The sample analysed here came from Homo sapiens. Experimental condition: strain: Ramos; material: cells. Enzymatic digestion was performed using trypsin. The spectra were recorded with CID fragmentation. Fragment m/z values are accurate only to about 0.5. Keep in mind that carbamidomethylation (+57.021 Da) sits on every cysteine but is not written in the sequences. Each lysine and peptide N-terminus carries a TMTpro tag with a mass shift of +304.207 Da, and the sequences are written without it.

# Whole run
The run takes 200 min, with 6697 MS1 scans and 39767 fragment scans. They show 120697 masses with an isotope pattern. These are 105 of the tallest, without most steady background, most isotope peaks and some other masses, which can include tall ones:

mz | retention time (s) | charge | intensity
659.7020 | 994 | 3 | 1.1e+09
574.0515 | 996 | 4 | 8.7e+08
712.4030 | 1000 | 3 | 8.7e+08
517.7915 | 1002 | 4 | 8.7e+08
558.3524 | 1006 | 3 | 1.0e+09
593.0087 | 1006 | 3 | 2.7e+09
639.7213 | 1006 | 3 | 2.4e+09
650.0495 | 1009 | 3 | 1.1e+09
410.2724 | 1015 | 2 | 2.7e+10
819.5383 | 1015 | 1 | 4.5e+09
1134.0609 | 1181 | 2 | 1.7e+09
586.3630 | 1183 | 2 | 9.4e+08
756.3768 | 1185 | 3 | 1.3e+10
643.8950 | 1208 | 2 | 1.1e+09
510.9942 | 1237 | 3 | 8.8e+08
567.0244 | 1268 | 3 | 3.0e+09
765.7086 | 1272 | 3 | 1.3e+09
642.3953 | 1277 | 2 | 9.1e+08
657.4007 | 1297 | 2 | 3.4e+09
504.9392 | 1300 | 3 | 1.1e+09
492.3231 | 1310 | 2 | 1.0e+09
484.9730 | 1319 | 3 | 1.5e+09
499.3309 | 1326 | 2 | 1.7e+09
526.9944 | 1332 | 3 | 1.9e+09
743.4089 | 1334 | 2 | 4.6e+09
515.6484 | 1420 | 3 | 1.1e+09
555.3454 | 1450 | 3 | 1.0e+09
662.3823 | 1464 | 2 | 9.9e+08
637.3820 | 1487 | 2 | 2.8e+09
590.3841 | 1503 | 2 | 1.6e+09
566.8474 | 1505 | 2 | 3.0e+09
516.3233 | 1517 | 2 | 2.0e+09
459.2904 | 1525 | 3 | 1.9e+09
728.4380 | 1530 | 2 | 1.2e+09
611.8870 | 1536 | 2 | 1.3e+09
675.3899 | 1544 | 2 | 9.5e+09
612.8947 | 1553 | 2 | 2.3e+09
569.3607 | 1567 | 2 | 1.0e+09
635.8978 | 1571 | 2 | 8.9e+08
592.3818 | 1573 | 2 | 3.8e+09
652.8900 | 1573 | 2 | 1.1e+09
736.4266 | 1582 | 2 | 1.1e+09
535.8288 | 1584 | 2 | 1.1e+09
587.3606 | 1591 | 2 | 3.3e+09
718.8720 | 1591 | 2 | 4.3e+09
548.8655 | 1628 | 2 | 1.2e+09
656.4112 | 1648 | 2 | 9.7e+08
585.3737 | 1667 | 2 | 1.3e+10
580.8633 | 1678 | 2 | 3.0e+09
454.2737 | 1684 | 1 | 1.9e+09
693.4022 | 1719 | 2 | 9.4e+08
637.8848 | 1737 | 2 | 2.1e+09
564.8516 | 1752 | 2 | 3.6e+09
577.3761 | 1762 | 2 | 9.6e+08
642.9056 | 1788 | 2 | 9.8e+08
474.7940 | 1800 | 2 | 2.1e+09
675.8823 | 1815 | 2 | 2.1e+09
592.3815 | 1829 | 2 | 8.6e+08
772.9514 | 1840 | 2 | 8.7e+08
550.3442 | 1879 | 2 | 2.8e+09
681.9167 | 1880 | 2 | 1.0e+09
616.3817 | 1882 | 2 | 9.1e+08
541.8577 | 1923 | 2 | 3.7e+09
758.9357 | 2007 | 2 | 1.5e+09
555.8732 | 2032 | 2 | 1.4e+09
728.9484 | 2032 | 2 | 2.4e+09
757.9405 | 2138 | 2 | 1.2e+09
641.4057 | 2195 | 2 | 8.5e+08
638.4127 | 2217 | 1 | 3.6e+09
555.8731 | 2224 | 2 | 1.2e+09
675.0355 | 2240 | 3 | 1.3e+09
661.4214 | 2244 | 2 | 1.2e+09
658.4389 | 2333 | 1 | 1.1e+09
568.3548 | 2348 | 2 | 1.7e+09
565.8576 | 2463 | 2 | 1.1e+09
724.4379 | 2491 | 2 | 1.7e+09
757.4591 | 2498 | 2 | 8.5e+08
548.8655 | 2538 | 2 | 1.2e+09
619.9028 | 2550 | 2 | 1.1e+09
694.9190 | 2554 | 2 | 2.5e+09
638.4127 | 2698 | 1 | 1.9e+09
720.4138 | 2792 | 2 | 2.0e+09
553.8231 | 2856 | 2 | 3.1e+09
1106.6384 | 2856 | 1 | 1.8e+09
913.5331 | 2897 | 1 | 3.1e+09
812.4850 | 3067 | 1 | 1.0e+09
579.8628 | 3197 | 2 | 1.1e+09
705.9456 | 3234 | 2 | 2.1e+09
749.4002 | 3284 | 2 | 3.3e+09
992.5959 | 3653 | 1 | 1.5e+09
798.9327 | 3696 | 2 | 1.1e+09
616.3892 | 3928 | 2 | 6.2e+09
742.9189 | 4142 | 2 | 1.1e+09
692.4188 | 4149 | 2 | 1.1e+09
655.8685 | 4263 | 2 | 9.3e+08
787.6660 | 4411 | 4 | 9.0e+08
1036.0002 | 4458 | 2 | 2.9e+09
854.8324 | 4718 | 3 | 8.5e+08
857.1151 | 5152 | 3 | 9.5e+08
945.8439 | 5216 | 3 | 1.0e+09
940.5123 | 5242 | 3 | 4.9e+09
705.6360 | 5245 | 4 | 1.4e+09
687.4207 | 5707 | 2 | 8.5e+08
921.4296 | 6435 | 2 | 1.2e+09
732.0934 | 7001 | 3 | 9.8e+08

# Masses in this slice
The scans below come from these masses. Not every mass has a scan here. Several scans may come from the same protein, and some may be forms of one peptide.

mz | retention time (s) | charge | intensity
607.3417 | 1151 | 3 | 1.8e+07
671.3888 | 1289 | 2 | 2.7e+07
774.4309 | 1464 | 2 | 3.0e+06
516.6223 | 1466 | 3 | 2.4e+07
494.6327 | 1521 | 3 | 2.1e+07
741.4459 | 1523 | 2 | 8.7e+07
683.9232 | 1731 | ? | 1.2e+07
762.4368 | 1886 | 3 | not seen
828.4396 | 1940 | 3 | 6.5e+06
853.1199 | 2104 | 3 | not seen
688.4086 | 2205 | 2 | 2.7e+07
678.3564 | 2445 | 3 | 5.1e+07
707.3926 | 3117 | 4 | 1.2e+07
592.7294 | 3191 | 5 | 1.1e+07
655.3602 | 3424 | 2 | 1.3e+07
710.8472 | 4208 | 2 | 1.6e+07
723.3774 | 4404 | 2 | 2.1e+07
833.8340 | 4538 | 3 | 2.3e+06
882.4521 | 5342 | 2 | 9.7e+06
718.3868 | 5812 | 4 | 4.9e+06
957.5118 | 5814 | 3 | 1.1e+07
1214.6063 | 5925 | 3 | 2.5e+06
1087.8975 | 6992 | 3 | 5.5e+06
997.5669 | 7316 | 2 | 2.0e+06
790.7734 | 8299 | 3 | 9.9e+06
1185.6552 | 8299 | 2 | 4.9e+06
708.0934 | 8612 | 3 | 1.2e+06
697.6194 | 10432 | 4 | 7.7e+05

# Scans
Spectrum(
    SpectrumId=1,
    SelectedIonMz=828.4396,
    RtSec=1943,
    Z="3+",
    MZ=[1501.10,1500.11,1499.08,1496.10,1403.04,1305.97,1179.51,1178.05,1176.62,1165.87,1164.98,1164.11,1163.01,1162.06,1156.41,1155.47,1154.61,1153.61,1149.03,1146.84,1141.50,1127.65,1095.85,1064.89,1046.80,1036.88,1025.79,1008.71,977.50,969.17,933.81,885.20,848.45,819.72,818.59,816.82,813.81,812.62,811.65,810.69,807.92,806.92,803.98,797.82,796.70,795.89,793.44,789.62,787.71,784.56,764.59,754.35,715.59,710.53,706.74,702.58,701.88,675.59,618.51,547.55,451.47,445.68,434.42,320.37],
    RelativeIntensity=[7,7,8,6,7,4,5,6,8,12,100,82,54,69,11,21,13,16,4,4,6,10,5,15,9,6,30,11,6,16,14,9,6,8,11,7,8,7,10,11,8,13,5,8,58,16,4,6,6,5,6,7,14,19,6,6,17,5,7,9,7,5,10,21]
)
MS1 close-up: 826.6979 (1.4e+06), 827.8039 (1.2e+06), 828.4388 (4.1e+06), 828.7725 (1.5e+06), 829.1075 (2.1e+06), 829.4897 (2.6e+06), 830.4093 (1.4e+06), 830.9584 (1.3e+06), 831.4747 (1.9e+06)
Ions assigned: y3 or b1 (434.42), b2 (547.55), b4 (675.59), y13²⁺ (710.53), y6 (715.59), y14²⁺ (754.35), b5 (789.62), b14²⁺ (806.92), b15²⁺ (885.20), y18²⁺ or b16²⁺ (933.81), y19²⁺ (969.17), y9-NH3 (1008.71), b8-H2O (1046.80), b8 (1064.89), b20²⁺ (1155.47), b9 (1162.06), b9+i (1163.01), y12-NH3 (1305.97), y13-NH3 (1403.04)
First choice: ELAGNTSSPPLSPGRPSPMQR - 0.99

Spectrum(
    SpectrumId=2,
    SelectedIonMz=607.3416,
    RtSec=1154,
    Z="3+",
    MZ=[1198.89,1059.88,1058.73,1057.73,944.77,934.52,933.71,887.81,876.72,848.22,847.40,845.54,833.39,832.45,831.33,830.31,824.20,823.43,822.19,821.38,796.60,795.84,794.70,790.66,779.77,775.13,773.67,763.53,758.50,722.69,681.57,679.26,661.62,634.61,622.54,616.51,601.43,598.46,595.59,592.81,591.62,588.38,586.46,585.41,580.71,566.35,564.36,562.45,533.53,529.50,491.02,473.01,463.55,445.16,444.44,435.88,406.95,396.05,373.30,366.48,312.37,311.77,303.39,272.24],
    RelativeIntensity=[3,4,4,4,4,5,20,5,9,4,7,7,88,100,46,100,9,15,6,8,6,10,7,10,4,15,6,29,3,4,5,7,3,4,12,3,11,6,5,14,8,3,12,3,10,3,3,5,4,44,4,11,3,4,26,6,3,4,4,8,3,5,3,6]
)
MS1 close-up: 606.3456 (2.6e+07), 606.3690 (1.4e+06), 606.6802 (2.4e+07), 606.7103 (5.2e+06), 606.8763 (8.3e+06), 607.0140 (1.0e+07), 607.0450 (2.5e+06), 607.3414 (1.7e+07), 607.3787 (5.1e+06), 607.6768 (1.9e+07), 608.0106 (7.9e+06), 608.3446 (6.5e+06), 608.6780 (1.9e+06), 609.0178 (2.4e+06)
Ions assigned: y2 (272.24), y8²⁺ (444.44), y9²⁺ (473.01), y10²⁺ (529.50), b4 (533.53), parent-H2O³⁺ (601.43), b5-H2O (616.51), y5 (622.54), b5 (634.61), b6 (763.53), b14²⁺ (775.13), y7 (790.66), b15²⁺ (823.43), b7 (876.72), y8 (887.81), b8 (933.71), b8+i (934.52), y9 (944.77), y10 (1057.73), y10+i (1058.73), b11 (1198.89)
First choice: GGGGTELGPPAPPRPR - 0.99

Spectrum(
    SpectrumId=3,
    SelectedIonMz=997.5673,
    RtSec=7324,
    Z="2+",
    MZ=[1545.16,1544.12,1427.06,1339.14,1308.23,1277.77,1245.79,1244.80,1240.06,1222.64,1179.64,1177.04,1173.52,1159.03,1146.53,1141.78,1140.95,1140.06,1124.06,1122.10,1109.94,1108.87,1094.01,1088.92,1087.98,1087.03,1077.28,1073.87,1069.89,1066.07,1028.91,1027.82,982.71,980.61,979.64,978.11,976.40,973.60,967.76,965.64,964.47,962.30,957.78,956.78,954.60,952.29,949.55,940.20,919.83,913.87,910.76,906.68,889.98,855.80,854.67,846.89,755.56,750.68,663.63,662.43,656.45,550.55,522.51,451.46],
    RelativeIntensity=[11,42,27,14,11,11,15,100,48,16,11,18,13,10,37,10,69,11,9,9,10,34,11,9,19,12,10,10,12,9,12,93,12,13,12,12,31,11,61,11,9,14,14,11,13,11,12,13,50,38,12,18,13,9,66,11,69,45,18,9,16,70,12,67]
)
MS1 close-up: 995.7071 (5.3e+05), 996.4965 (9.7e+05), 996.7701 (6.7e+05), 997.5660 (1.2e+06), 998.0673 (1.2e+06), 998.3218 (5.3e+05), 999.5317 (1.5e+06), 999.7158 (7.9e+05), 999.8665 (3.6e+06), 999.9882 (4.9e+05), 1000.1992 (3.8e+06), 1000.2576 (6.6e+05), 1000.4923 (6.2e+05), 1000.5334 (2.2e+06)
Ions assigned: no ion series assigned
First choice: no reliable match

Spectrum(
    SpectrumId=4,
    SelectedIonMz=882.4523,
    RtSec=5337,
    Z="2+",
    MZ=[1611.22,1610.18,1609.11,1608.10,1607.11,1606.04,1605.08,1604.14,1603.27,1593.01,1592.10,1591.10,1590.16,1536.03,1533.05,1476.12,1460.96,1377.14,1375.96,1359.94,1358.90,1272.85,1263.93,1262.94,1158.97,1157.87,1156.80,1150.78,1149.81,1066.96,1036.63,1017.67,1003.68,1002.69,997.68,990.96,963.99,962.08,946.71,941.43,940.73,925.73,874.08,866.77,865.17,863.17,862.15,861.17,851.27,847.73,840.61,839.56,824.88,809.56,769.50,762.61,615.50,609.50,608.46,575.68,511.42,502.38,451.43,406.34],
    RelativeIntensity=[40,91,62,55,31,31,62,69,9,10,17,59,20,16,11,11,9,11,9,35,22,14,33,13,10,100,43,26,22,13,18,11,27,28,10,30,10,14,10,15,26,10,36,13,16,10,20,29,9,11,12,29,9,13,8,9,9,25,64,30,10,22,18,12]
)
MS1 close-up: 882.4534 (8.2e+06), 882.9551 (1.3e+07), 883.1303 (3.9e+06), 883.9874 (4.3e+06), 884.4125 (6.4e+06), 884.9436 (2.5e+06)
Ions assigned: b1 (406.34), y4 (502.38), b3 (608.46), b3+i (609.50), y5 (615.50), y6 (762.61), b5 (839.56), b5+i (840.61), y7 (925.73), b6 (1002.69), b7 (1149.81), y9 (1156.80), b8 (1262.94), y11 (1358.90), b9 (1375.96)
First choice: TSDCAYFILVDR - 0.99

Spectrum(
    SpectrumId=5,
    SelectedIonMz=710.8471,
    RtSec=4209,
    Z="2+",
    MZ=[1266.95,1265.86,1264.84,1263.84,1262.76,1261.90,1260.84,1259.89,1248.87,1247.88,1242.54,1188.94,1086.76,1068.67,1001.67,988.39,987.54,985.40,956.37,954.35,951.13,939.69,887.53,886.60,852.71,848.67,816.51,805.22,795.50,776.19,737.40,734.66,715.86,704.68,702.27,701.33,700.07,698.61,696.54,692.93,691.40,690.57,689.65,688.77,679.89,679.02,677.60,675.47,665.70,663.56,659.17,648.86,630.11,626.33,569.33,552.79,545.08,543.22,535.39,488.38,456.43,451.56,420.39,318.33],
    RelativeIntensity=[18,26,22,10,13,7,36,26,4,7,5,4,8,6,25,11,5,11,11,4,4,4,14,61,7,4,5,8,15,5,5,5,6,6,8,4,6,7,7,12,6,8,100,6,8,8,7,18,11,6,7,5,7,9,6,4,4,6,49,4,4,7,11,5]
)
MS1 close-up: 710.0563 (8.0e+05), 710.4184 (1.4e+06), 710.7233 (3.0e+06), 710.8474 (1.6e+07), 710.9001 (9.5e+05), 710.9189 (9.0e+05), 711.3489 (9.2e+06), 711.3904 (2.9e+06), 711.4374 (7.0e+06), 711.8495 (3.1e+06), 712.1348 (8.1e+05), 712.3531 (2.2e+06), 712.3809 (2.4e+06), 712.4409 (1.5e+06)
Ions assigned: y2-NH3 (318.33), b1 (420.39), b2 (535.39), y4 (569.33), y5 (626.33), b4 (795.50), b5 (852.71), y7 (886.60), y7+i (887.53), b6 (939.69), y8 (1001.67), b7-H2O (1068.67), b7 (1086.76)
First choice: DDFLGSFCR - 0.98

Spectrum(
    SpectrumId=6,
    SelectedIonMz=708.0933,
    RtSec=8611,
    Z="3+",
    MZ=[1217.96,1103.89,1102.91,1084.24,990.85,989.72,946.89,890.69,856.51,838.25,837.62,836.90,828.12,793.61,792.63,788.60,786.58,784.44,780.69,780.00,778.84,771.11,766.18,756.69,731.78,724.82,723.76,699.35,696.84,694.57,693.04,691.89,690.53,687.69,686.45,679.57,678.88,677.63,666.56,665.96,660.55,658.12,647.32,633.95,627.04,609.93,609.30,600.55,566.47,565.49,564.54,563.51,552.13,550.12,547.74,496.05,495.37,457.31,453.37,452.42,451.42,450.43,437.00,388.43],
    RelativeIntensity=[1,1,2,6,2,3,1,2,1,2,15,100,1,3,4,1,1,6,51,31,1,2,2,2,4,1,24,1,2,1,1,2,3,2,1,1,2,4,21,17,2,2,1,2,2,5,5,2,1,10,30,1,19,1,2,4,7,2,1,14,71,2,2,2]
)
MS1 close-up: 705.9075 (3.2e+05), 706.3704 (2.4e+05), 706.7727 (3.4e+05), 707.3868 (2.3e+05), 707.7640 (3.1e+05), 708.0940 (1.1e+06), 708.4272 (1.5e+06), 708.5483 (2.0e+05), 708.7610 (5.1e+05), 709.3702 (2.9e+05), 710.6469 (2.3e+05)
Ions assigned: y1 (451.42), y1+i (452.42), b6²⁺ (495.37), b7²⁺ (552.13), y2 (564.54), y2+i (565.49), b8-H2O²⁺ (600.55), b9²⁺ (665.96), y3 (677.63), b10²⁺ (723.76), b11-H2O²⁺ (771.11), b11²⁺ (780.00), y4 (792.63), b12²⁺ (836.90), b5 (890.69), b6 (989.72), b6+i (990.85)
First choice: NQITEVLDLDLIK - 0.99

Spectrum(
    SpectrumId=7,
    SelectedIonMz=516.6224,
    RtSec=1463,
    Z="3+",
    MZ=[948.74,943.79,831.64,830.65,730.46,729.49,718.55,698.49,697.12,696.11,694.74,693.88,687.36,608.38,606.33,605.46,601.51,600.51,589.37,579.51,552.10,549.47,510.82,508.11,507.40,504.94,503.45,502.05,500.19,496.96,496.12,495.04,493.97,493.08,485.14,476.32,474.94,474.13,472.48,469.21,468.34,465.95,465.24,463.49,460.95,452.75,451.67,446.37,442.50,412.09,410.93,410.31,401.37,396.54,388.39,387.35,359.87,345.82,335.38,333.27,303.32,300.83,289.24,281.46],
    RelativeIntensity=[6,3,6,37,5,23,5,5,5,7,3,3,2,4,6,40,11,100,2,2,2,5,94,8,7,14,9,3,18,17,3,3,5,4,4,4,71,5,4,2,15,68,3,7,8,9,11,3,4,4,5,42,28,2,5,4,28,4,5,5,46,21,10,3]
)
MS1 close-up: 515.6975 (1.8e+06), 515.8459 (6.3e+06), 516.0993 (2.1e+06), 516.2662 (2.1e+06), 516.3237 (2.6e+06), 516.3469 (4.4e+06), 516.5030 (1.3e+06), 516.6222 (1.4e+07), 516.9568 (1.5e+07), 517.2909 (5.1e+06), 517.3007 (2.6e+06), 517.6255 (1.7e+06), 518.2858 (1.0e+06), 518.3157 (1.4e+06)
Ions assigned: y6²⁺ (300.83), b2²⁺ (303.32), y3 (333.27), b3²⁺ (359.87), b4²⁺ (410.31), y4 (446.37), b5-H2O²⁺ (465.95), b1 (468.34), b1+i (469.21), y9²⁺ (472.48), b5²⁺ (474.94), y5 (503.45), parent-H2O³⁺ (510.82), b7²⁺ (552.10), y6 (600.51), y6+i (601.51), b2 (605.46), b2+i (606.33), b3 (718.55), y7 (729.49), y7+i (730.46), y8 (830.65), y8+i (831.64), b5 (948.74)
First choice: YHLTEPGLASR - 0.99

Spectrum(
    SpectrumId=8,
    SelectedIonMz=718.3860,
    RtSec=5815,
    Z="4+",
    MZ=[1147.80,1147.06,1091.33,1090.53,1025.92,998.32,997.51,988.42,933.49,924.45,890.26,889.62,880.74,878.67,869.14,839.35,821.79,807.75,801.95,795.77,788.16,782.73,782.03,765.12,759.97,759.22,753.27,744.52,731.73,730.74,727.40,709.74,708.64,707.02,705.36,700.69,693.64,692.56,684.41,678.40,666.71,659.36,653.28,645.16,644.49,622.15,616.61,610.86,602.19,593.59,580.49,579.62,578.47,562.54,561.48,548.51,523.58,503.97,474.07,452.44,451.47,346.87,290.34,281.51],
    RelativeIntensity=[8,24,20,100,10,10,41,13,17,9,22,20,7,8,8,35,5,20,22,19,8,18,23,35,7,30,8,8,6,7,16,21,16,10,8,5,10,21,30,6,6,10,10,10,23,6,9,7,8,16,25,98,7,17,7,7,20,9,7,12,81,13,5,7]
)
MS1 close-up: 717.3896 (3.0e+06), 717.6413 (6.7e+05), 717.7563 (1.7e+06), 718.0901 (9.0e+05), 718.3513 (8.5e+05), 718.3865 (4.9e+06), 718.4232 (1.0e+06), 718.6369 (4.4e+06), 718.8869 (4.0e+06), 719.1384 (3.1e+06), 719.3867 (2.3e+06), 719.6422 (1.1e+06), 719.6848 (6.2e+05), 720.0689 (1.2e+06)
Ions assigned: y2²⁺ (290.34), y3²⁺ (346.87), y1 (451.47), y1+i (452.44), b5²⁺ (474.07), y6²⁺ (503.97), b6²⁺ (523.58), y2-H2O (561.48), y2-NH3 (562.54), y2 (579.62), y2+i (580.49), b8²⁺ (644.49), b3 (684.41), y3 (692.56), y3+i (693.64), b9²⁺ (708.64), b10²⁺ (782.03), y4 (821.79), b11²⁺ (839.35), y5 (878.67), b12-H2O²⁺ (880.74), b12²⁺ (889.62), b15²⁺ (1025.92), b16²⁺ (1090.53), b17²⁺ (1147.06)
First choice: EIHDFVLEQFNTSQGELQK - 0.99

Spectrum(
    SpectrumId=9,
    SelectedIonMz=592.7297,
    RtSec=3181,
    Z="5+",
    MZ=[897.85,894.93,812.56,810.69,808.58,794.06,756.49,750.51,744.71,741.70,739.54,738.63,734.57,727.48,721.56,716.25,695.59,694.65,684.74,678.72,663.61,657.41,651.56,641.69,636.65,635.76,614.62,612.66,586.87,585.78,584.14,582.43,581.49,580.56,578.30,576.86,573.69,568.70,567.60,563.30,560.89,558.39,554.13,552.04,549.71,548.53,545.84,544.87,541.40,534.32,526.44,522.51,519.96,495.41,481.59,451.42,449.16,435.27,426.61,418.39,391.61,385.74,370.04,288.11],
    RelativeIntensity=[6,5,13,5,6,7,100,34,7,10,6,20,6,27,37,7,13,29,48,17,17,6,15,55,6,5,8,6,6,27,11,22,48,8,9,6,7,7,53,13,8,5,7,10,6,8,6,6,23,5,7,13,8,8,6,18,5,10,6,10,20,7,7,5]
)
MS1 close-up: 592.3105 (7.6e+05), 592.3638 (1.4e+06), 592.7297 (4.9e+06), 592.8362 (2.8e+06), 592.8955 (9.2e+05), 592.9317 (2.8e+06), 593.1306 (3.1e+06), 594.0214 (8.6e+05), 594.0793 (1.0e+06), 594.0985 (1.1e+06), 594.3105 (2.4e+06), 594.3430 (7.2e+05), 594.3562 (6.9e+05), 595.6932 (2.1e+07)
Ions assigned: b1 (418.39), y4 (526.44), b2 (581.49), b2+i (582.43), y5 or y14³⁺ (641.69), y15³⁺ (684.74), b3 (694.65), b3+i (695.59), y16³⁺ (727.48), y6 (738.63), y6+i (739.54), b14³⁺ (741.70), y17³⁺ (756.49), b16³⁺ (812.56)
First choice: LYISQESDKDAHLIPDHTIR - 0.99

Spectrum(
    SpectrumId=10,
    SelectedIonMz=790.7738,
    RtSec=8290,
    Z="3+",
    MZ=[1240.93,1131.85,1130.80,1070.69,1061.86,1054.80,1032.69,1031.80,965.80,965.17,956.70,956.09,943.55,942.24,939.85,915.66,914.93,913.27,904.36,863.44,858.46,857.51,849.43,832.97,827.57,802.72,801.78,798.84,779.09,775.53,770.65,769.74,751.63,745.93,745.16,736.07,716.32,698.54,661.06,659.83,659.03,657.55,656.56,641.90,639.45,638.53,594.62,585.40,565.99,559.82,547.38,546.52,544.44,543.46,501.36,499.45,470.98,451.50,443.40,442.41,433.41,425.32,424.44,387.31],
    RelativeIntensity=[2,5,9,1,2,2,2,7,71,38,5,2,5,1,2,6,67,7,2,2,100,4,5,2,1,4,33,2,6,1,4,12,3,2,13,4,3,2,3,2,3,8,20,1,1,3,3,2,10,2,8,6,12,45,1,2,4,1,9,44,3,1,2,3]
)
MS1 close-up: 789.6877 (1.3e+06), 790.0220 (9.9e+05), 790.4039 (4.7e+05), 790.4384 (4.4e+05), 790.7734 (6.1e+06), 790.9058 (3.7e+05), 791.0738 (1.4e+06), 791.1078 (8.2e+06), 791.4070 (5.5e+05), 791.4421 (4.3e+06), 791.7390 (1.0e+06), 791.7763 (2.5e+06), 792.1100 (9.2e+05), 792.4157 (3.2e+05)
Ions assigned: b1 (433.41), y4 (442.41), y4+i (443.40), y5 (543.46), y5+i (544.44), b2 (546.52), b7²⁺ (565.99), y6-H2O (638.53), y6-H2O+i (639.45), y6 (656.56), y6+i (657.55), b9²⁺ (659.03), b11-H2O²⁺ (736.07), b11²⁺ (745.16), y7-H2O (751.63), y7 (769.74), y7+i (770.65), b12²⁺ (801.78), y17²⁺ (913.27), b14²⁺ (914.93), b15²⁺ (965.17), b6 (1031.80), b6+i (1032.69), y10 (1054.80), b7 (1130.80), b7+i (1131.85)
First choice: QLPDCIVGEDGLILTPLGR - 0.99

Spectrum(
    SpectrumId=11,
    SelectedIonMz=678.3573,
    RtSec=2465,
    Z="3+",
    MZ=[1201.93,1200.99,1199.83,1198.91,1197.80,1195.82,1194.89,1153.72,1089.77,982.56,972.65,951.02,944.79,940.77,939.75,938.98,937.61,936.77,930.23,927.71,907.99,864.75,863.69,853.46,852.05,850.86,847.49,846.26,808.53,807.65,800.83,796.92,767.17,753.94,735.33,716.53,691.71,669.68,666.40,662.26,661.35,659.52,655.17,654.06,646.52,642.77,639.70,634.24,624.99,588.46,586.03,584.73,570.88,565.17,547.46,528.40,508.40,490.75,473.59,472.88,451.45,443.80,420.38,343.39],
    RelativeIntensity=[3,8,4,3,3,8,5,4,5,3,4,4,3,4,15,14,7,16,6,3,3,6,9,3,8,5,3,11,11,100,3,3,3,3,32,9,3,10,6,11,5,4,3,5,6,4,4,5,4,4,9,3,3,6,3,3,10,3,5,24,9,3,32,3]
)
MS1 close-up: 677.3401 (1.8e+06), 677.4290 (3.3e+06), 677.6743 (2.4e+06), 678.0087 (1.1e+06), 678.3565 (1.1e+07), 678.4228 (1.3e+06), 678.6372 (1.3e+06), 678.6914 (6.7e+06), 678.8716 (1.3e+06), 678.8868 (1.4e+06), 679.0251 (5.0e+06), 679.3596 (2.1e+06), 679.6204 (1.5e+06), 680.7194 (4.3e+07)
Ions assigned: y3 (343.39), b1 (420.38), y8²⁺ (472.88), y10²⁺ (586.03), b3 (588.46), y5 (646.52), y11²⁺ (659.52), b4 (716.53), y14²⁺ (807.65), b12²⁺ (846.26), b5 (863.69), b5+i (864.75), b14²⁺ (930.23), b7 (1089.77)
First choice: DPAQFPEPNSFRPAR - 0.99

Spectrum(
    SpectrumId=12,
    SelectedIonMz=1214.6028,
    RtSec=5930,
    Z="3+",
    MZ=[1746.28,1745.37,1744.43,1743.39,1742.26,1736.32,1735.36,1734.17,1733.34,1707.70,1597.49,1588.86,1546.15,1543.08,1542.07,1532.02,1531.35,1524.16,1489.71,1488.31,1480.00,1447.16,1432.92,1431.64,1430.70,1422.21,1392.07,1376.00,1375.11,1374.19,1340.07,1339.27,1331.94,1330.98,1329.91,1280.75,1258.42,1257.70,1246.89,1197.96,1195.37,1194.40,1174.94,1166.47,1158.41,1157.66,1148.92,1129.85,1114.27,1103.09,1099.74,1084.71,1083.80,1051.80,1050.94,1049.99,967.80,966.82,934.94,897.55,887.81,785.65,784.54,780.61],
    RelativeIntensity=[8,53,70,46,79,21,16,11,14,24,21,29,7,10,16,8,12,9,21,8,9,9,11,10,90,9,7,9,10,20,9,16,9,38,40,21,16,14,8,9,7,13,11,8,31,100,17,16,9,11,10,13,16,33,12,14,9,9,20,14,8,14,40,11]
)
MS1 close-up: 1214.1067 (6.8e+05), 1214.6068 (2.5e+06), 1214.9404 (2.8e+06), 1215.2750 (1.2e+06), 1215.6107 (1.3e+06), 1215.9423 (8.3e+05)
Ions assigned: y4 (780.61), b4 (784.54), b4+i (785.65), b5 (897.55), y13²⁺ (934.94), y5 (966.82), y15²⁺ (1049.99), b7 (1083.80), b7+i (1084.71), y6 (1129.85), b8 (1246.89), y8 (1329.91), y8+i (1330.98), b23-H2O²⁺ (1480.00), y10 (1542.07), y10+i (1543.08)
First choice: YNSDLGEYQAVTELGRPDAEYWNSQK - 0.99

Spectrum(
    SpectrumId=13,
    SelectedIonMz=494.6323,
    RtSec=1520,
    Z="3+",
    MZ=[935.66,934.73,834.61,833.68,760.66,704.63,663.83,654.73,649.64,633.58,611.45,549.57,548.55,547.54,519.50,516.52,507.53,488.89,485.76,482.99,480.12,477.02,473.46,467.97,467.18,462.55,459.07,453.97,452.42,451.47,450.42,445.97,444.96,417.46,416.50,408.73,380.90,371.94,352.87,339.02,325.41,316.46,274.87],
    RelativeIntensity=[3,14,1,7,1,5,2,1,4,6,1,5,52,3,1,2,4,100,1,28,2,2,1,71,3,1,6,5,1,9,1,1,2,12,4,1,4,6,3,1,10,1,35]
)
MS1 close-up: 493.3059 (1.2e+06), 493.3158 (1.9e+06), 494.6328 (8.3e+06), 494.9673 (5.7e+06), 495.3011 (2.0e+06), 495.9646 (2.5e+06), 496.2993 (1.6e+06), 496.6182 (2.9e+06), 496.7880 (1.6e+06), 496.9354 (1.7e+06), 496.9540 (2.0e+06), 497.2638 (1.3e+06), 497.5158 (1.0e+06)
Ions assigned: y2²⁺ (274.87), y3²⁺ (325.41), b4²⁺ (352.87), y4-H2O²⁺ (380.90), y5-H2O²⁺ (416.50), b5²⁺ (417.46), y1 (451.47), y1+i (452.42), b6-H2O²⁺ (459.07), b6²⁺ (467.97), parent-H2O³⁺ (488.89), b7-H2O²⁺ (507.53), y2 (548.55), y2+i (549.57), b3 (633.58), y3 (649.64), b4 (704.63), b5 (833.68), b5+i (834.61), b6 (934.73), b6+i (935.66)
First choice: TLNAETPK - 0.99

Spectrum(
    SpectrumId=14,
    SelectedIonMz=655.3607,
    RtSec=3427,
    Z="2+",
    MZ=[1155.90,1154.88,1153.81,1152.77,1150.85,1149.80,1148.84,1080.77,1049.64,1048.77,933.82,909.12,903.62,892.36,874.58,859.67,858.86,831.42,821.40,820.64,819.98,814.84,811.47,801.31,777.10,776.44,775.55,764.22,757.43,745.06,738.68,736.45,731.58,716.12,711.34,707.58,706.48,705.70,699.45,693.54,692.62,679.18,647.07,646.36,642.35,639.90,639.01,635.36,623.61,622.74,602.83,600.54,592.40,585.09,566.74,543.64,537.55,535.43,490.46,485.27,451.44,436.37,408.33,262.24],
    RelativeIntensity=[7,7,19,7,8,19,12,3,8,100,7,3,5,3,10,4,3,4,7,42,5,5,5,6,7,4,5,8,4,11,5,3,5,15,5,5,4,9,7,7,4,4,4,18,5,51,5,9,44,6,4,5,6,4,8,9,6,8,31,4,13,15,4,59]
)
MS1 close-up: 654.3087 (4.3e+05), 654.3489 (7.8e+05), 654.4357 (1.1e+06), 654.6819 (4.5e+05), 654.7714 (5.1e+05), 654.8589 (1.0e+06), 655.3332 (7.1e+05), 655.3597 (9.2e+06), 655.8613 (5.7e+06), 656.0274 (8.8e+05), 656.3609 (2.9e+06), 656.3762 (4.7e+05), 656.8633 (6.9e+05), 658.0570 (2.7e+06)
Ions assigned: y2 (262.24), a1 (408.33), b1 (436.37), y4 (490.46), b2 (535.43), b3 (592.40), parent-H2O²⁺ (646.36), b4 (705.70), y7-H2O (757.43), y7 (775.55), b5 (820.64), y8 (874.58), b7 (1048.77), b7+i (1049.64)
First choice: MVGLDIDSR - 0.99

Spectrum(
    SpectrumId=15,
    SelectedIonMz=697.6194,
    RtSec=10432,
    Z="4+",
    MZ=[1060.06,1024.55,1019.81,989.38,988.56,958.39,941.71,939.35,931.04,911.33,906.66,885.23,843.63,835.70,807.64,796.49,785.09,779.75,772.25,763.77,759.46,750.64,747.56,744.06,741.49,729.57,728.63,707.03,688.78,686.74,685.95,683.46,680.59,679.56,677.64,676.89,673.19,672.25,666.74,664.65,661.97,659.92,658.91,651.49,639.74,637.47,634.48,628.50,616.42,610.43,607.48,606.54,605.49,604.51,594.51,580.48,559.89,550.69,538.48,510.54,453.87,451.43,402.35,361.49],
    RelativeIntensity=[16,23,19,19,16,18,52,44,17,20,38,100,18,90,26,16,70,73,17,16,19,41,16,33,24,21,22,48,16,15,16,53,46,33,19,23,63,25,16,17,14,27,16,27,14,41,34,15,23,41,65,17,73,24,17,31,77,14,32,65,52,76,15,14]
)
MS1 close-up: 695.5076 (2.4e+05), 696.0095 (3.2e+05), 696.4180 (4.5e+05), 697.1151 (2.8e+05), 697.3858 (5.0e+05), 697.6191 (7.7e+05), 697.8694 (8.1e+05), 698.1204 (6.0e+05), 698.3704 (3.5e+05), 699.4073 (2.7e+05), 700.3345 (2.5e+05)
Ions assigned: y3 (402.35), b2 (594.51), b3 (651.49), y12²⁺ (672.25), b4 (750.64), y14²⁺ (785.09), b5 (807.64), y15²⁺ (835.70), y8 (843.63), y16²⁺ (885.23), b6 (906.66), y17²⁺ (941.71), y19²⁺ or b7 (1019.81)
First choice: ECGVGVIVTPEQIEEAVEAAINR - 0.99

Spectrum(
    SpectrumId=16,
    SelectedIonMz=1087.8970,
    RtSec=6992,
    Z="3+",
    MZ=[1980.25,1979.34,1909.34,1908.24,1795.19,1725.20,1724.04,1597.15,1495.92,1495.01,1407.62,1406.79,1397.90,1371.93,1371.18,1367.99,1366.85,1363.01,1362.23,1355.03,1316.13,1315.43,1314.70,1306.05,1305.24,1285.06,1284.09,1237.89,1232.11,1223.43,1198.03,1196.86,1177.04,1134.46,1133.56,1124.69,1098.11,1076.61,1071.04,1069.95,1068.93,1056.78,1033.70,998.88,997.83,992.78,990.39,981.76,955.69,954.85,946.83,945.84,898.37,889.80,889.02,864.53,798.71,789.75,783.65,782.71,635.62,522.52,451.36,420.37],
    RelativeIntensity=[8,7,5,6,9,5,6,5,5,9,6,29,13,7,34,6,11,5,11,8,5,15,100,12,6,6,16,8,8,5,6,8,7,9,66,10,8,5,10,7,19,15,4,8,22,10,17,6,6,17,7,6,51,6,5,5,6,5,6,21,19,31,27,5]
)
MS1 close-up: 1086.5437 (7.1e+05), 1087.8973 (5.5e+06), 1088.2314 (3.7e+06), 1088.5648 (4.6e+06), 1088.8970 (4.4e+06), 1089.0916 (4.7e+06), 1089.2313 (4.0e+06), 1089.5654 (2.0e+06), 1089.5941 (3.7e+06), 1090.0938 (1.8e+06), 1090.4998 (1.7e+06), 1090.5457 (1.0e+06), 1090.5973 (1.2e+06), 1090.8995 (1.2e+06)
Ions assigned: b1 (420.37), y1 (451.36), y2 (522.52), y3 (635.62), y4 (782.71), y4+i (783.65), b12-H2O²⁺ (789.75), b12²⁺ (798.71), b5 (864.53), b14²⁺ (898.37), b15-H2O²⁺ (945.84), b15²⁺ (954.85), b16²⁺ (990.39), b6 (992.78), y6 (997.83), y6+i (998.88), b17²⁺ (1033.70), y7 (1068.93), y7+i (1069.95), b20²⁺ (1177.04), y8 (1196.86), y8+i (1198.03), b9 (1237.89), y9 (1284.09), y9+i (1285.06), b22-H2O²⁺ (1305.24), y10 (1355.03), b10 (1366.85), b10+i (1367.99), b11 (1495.01), b11+i (1495.92), b13 (1724.04), b13+i (1725.20), b14 (1795.19), b15 (1908.24), b15+i (1909.34), b16 (1979.34), b16+i (1980.25)
First choice: DISEDQSSAEQTQALASQASQFLAK - 0.99

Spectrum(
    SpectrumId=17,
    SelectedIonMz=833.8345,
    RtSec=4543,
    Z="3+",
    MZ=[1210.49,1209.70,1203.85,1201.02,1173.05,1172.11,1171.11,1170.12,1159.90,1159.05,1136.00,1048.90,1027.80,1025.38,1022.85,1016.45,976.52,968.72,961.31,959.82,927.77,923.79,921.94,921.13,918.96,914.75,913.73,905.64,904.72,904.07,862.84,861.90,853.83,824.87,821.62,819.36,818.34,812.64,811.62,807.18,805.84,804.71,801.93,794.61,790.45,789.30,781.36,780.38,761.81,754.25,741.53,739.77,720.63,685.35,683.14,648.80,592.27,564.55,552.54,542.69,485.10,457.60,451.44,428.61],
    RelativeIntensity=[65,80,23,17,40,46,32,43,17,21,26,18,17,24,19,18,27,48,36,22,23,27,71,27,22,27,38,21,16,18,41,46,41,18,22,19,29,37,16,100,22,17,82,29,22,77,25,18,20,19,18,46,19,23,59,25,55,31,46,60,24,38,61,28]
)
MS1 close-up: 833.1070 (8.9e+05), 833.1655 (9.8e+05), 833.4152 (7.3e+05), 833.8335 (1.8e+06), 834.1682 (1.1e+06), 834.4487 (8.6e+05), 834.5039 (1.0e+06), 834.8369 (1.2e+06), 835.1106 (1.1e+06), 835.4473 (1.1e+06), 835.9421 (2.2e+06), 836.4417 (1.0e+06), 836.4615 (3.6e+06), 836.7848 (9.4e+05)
Ions assigned: y1 (451.44), y2 (564.55), b7²⁺ (683.14), y10²⁺ or b8²⁺ (739.77), b9²⁺ (789.30), y4 (794.61), b2-NH3 (821.62), b10²⁺ (853.83), b11²⁺ (904.07), b12²⁺ (968.72), b4 or y6 (1022.85), b13²⁺ (1025.38)
First choice: TKSPNLDLVETEIK - 0.99

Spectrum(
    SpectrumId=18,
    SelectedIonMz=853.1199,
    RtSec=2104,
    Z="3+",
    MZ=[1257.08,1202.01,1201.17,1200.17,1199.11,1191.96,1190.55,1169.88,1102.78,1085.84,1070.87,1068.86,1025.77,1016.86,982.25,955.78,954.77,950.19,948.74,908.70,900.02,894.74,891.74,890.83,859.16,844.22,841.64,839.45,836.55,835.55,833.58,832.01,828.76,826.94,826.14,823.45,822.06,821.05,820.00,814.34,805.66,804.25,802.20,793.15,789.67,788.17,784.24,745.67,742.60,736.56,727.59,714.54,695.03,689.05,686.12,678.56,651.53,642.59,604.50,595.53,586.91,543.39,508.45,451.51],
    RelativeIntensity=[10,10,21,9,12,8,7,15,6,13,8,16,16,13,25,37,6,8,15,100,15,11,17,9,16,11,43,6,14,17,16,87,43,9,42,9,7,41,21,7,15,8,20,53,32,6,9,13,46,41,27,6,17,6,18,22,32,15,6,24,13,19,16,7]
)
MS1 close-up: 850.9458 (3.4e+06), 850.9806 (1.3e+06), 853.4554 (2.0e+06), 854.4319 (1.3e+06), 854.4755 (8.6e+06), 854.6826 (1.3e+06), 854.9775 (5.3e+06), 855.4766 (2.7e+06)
Ions assigned: y1 (451.51), y2 (508.45), b7²⁺ (543.39), b8²⁺ (586.91), y3 (595.53), b3 (604.50), b9-H2O²⁺ (642.59), b9²⁺ (651.53), b10-H2O²⁺ (686.12), b10²⁺ (695.03), b11-H2O²⁺ or y11²⁺ (736.56), y4 (742.60), b11²⁺ (745.67), b12-H2O²⁺ (793.15), b12²⁺ (802.20), y12²⁺ (805.66), y5 (841.64), b13²⁺ (859.16), b14²⁺ (908.70), b6 (948.74), y6 (955.78), b15²⁺ (982.25), b16-H2O²⁺ (1016.86), b16²⁺ (1025.77), y7 (1068.86), y17²⁺ (1070.87), b7 (1085.84), y8 (1169.88)
First choice: ISVTNEHSESTLNVM[Oxidation]SGK - 0.99

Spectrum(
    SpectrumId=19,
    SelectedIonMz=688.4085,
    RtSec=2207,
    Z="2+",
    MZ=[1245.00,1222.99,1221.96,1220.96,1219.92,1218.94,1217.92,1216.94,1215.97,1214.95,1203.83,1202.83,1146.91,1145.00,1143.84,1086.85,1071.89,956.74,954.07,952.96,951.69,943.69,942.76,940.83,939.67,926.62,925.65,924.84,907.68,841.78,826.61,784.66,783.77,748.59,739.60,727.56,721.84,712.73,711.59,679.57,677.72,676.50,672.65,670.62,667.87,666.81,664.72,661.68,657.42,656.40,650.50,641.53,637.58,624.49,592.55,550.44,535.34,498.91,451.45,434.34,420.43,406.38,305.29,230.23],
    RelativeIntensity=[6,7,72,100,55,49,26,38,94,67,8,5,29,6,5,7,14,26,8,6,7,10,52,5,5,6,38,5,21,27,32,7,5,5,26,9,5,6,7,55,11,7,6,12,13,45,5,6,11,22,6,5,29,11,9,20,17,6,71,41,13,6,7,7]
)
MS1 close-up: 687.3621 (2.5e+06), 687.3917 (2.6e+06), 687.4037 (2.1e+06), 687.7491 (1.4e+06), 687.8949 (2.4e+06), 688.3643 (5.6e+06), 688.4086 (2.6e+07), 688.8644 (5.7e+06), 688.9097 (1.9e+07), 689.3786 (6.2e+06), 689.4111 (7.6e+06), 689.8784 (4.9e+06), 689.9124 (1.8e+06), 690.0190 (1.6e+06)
Ions assigned: a1 (406.38), b1 (434.34), y1 (451.45), b2 (535.34), y2 (550.44), b3 (592.55), y3 (637.58), parent-H2O²⁺ (679.57), a4 (711.59), b4 (739.60), y4 (784.66), b5 (826.61), y5 (841.78), b6-H2O (907.68), y6-H2O (924.84), b6 (925.65), b6+i (926.62), y6 (942.76), y6+i (943.69)
First choice: ETGFSVK - 0.99

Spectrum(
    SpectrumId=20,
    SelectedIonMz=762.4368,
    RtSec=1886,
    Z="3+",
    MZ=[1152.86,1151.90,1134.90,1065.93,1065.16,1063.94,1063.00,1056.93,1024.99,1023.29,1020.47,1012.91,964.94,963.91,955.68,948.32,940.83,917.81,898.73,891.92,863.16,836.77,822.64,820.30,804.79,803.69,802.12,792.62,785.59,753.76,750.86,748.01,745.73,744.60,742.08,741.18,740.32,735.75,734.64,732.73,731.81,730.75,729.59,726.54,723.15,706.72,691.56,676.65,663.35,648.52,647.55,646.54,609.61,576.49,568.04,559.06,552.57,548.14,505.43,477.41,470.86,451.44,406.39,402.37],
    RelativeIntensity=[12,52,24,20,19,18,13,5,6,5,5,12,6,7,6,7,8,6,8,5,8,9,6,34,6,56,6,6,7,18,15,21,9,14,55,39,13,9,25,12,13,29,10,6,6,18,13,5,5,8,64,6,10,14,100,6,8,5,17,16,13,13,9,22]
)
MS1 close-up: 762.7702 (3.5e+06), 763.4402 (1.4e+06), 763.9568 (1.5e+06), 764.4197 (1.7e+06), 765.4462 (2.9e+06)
Ions assigned: y5²⁺ (402.37), y1 (451.44), a2 (477.41), b2 (505.43), y2 (552.57), b3 or b10²⁺ (576.49), y3 (609.61), b4 (647.55), b4+i (648.52), y4 (706.72), y12²⁺ (723.15), b5-H2O (726.54), b13²⁺ (742.08), b5 (744.60), y5-H2O (785.59), y5 (803.69), y5+i (804.79), y14²⁺ (820.30), b7 (898.73), y6 (940.83), y17²⁺ (955.68), y8 (1134.90), b10 (1151.90), b10+i (1152.86)
First choice: AEAAPPGPGVPPHPPGTK - 0.99

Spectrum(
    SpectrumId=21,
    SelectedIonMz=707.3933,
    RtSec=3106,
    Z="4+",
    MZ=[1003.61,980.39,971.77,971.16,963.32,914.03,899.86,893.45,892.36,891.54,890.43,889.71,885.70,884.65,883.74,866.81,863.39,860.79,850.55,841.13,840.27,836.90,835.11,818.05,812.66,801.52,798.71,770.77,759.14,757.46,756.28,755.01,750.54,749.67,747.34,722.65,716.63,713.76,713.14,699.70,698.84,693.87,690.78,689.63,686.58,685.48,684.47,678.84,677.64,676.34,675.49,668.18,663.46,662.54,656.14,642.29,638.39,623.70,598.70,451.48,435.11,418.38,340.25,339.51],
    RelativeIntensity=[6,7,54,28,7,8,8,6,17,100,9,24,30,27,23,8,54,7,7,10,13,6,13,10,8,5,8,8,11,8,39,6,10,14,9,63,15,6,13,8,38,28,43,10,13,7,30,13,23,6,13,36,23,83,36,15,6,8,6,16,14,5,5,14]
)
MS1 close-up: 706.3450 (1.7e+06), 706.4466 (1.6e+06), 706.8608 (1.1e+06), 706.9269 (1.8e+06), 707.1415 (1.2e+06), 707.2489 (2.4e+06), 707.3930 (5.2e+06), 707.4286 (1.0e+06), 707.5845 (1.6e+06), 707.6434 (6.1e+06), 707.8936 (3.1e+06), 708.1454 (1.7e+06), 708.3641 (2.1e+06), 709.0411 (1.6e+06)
Ions assigned: y1 (451.48), b5²⁺ (598.70), b6²⁺ (656.14), y3 (662.54), y3+i (663.46), b14³⁺ (722.65), y4 (749.67), b8²⁺ (756.28), y11²⁺ (759.14), b10²⁺ (840.27), b12²⁺ (971.16)
First choice: ELSKEDLSPAFDHSPNK - 0.98

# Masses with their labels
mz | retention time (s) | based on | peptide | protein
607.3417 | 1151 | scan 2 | GGGGTELGPPAPPRPR | MEPCE
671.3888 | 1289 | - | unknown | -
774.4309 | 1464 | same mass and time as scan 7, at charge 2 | YHLTEPGLASR | SMPD4
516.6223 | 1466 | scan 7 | YHLTEPGLASR | SMPD4
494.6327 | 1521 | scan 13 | TLNAETPK | MEPCE
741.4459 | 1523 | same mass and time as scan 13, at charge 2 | TLNAETPK | MEPCE
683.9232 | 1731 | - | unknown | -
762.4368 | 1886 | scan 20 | AEAAPPGPGVPPHPPGTK | AKNA
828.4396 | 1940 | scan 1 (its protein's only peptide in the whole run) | ELAGNTSSPPLSPGRPSPMQR | BCL11A (rests on one peptide)
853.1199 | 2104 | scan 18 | ISVTNEHSESTLNVM[Oxidation]SGK | PI4KA
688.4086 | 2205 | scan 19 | ETGFSVK | PTPN2
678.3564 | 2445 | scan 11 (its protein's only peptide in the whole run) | DPAQFPEPNSFRPAR | CYP27B1 (rests on one peptide)
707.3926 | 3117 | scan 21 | ELSKEDLSPAFDHSPNK | PTPN2
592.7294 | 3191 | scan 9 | LYISQESDKDAHLIPDHTIR | PI4KA
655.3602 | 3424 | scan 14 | MVGLDIDSR | MEPCE
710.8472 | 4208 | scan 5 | DDFLGSFCR | SMPD4
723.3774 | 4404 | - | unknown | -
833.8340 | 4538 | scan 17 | TKSPNLDLVETEIK | RAB3GAP2
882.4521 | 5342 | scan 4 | TSDCAYFILVDR | SMPD4
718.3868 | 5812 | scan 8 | EIHDFVLEQFNTSQGELQK | PI4KA
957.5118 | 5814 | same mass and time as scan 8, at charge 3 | EIHDFVLEQFNTSQGELQK | PI4KA
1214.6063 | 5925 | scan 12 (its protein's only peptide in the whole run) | YNSDLGEYQAVTELGRPDAEYWNSQK | HLA-DRB4 (rests on one peptide)
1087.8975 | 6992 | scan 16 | DISEDQSSAEQTQALASQASQFLAK | AKNA
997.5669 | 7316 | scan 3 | unknown | -
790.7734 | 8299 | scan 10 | QLPDCIVGEDGLILTPLGR | SMPD4
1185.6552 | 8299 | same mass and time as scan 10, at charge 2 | QLPDCIVGEDGLILTPLGR | SMPD4
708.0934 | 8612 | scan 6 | NQITEVLDLDLIK | TCP11L1
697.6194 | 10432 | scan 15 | ECGVGVIVTPEQIEEAVEAAINR | QARS1

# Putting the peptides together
- Scans 2, 13 and 14: 3 peptides of 7SK snRNA methylphosphate capping enzyme (MEPCE, Q7L2J0). These scans cover residues 118-133, 208-215 and 470-478 of its 689 residues.
- Scans 4, 5, 7 and 10: 4 peptides of Sphingomyelin phosphodiesterase 4 (SMPD4, Q9NXE4). These scans cover residues 218-229, 694-712 and 769-788 of its 866 residues.
- Scans 8, 9 and 18: 3 peptides of Phosphatidylinositol 4-kinase alpha (PI4KA, P42356). These scans cover residues 398-416, 538-555 and 599-618 of its 2102 residues.
- Scans 16 and 20: 2 peptides of Microtubule organization protein AKNA (AKNA, Q7Z591). These scans cover residues 552-576 and 861-878 of its 1439 residues.
- Scans 19 and 21: 2 peptides of Tyrosine-protein phosphatase non-receptor type 2 (PTPN2, P17706). These scans cover residues 138-144 and 291-307 of its 415 residues.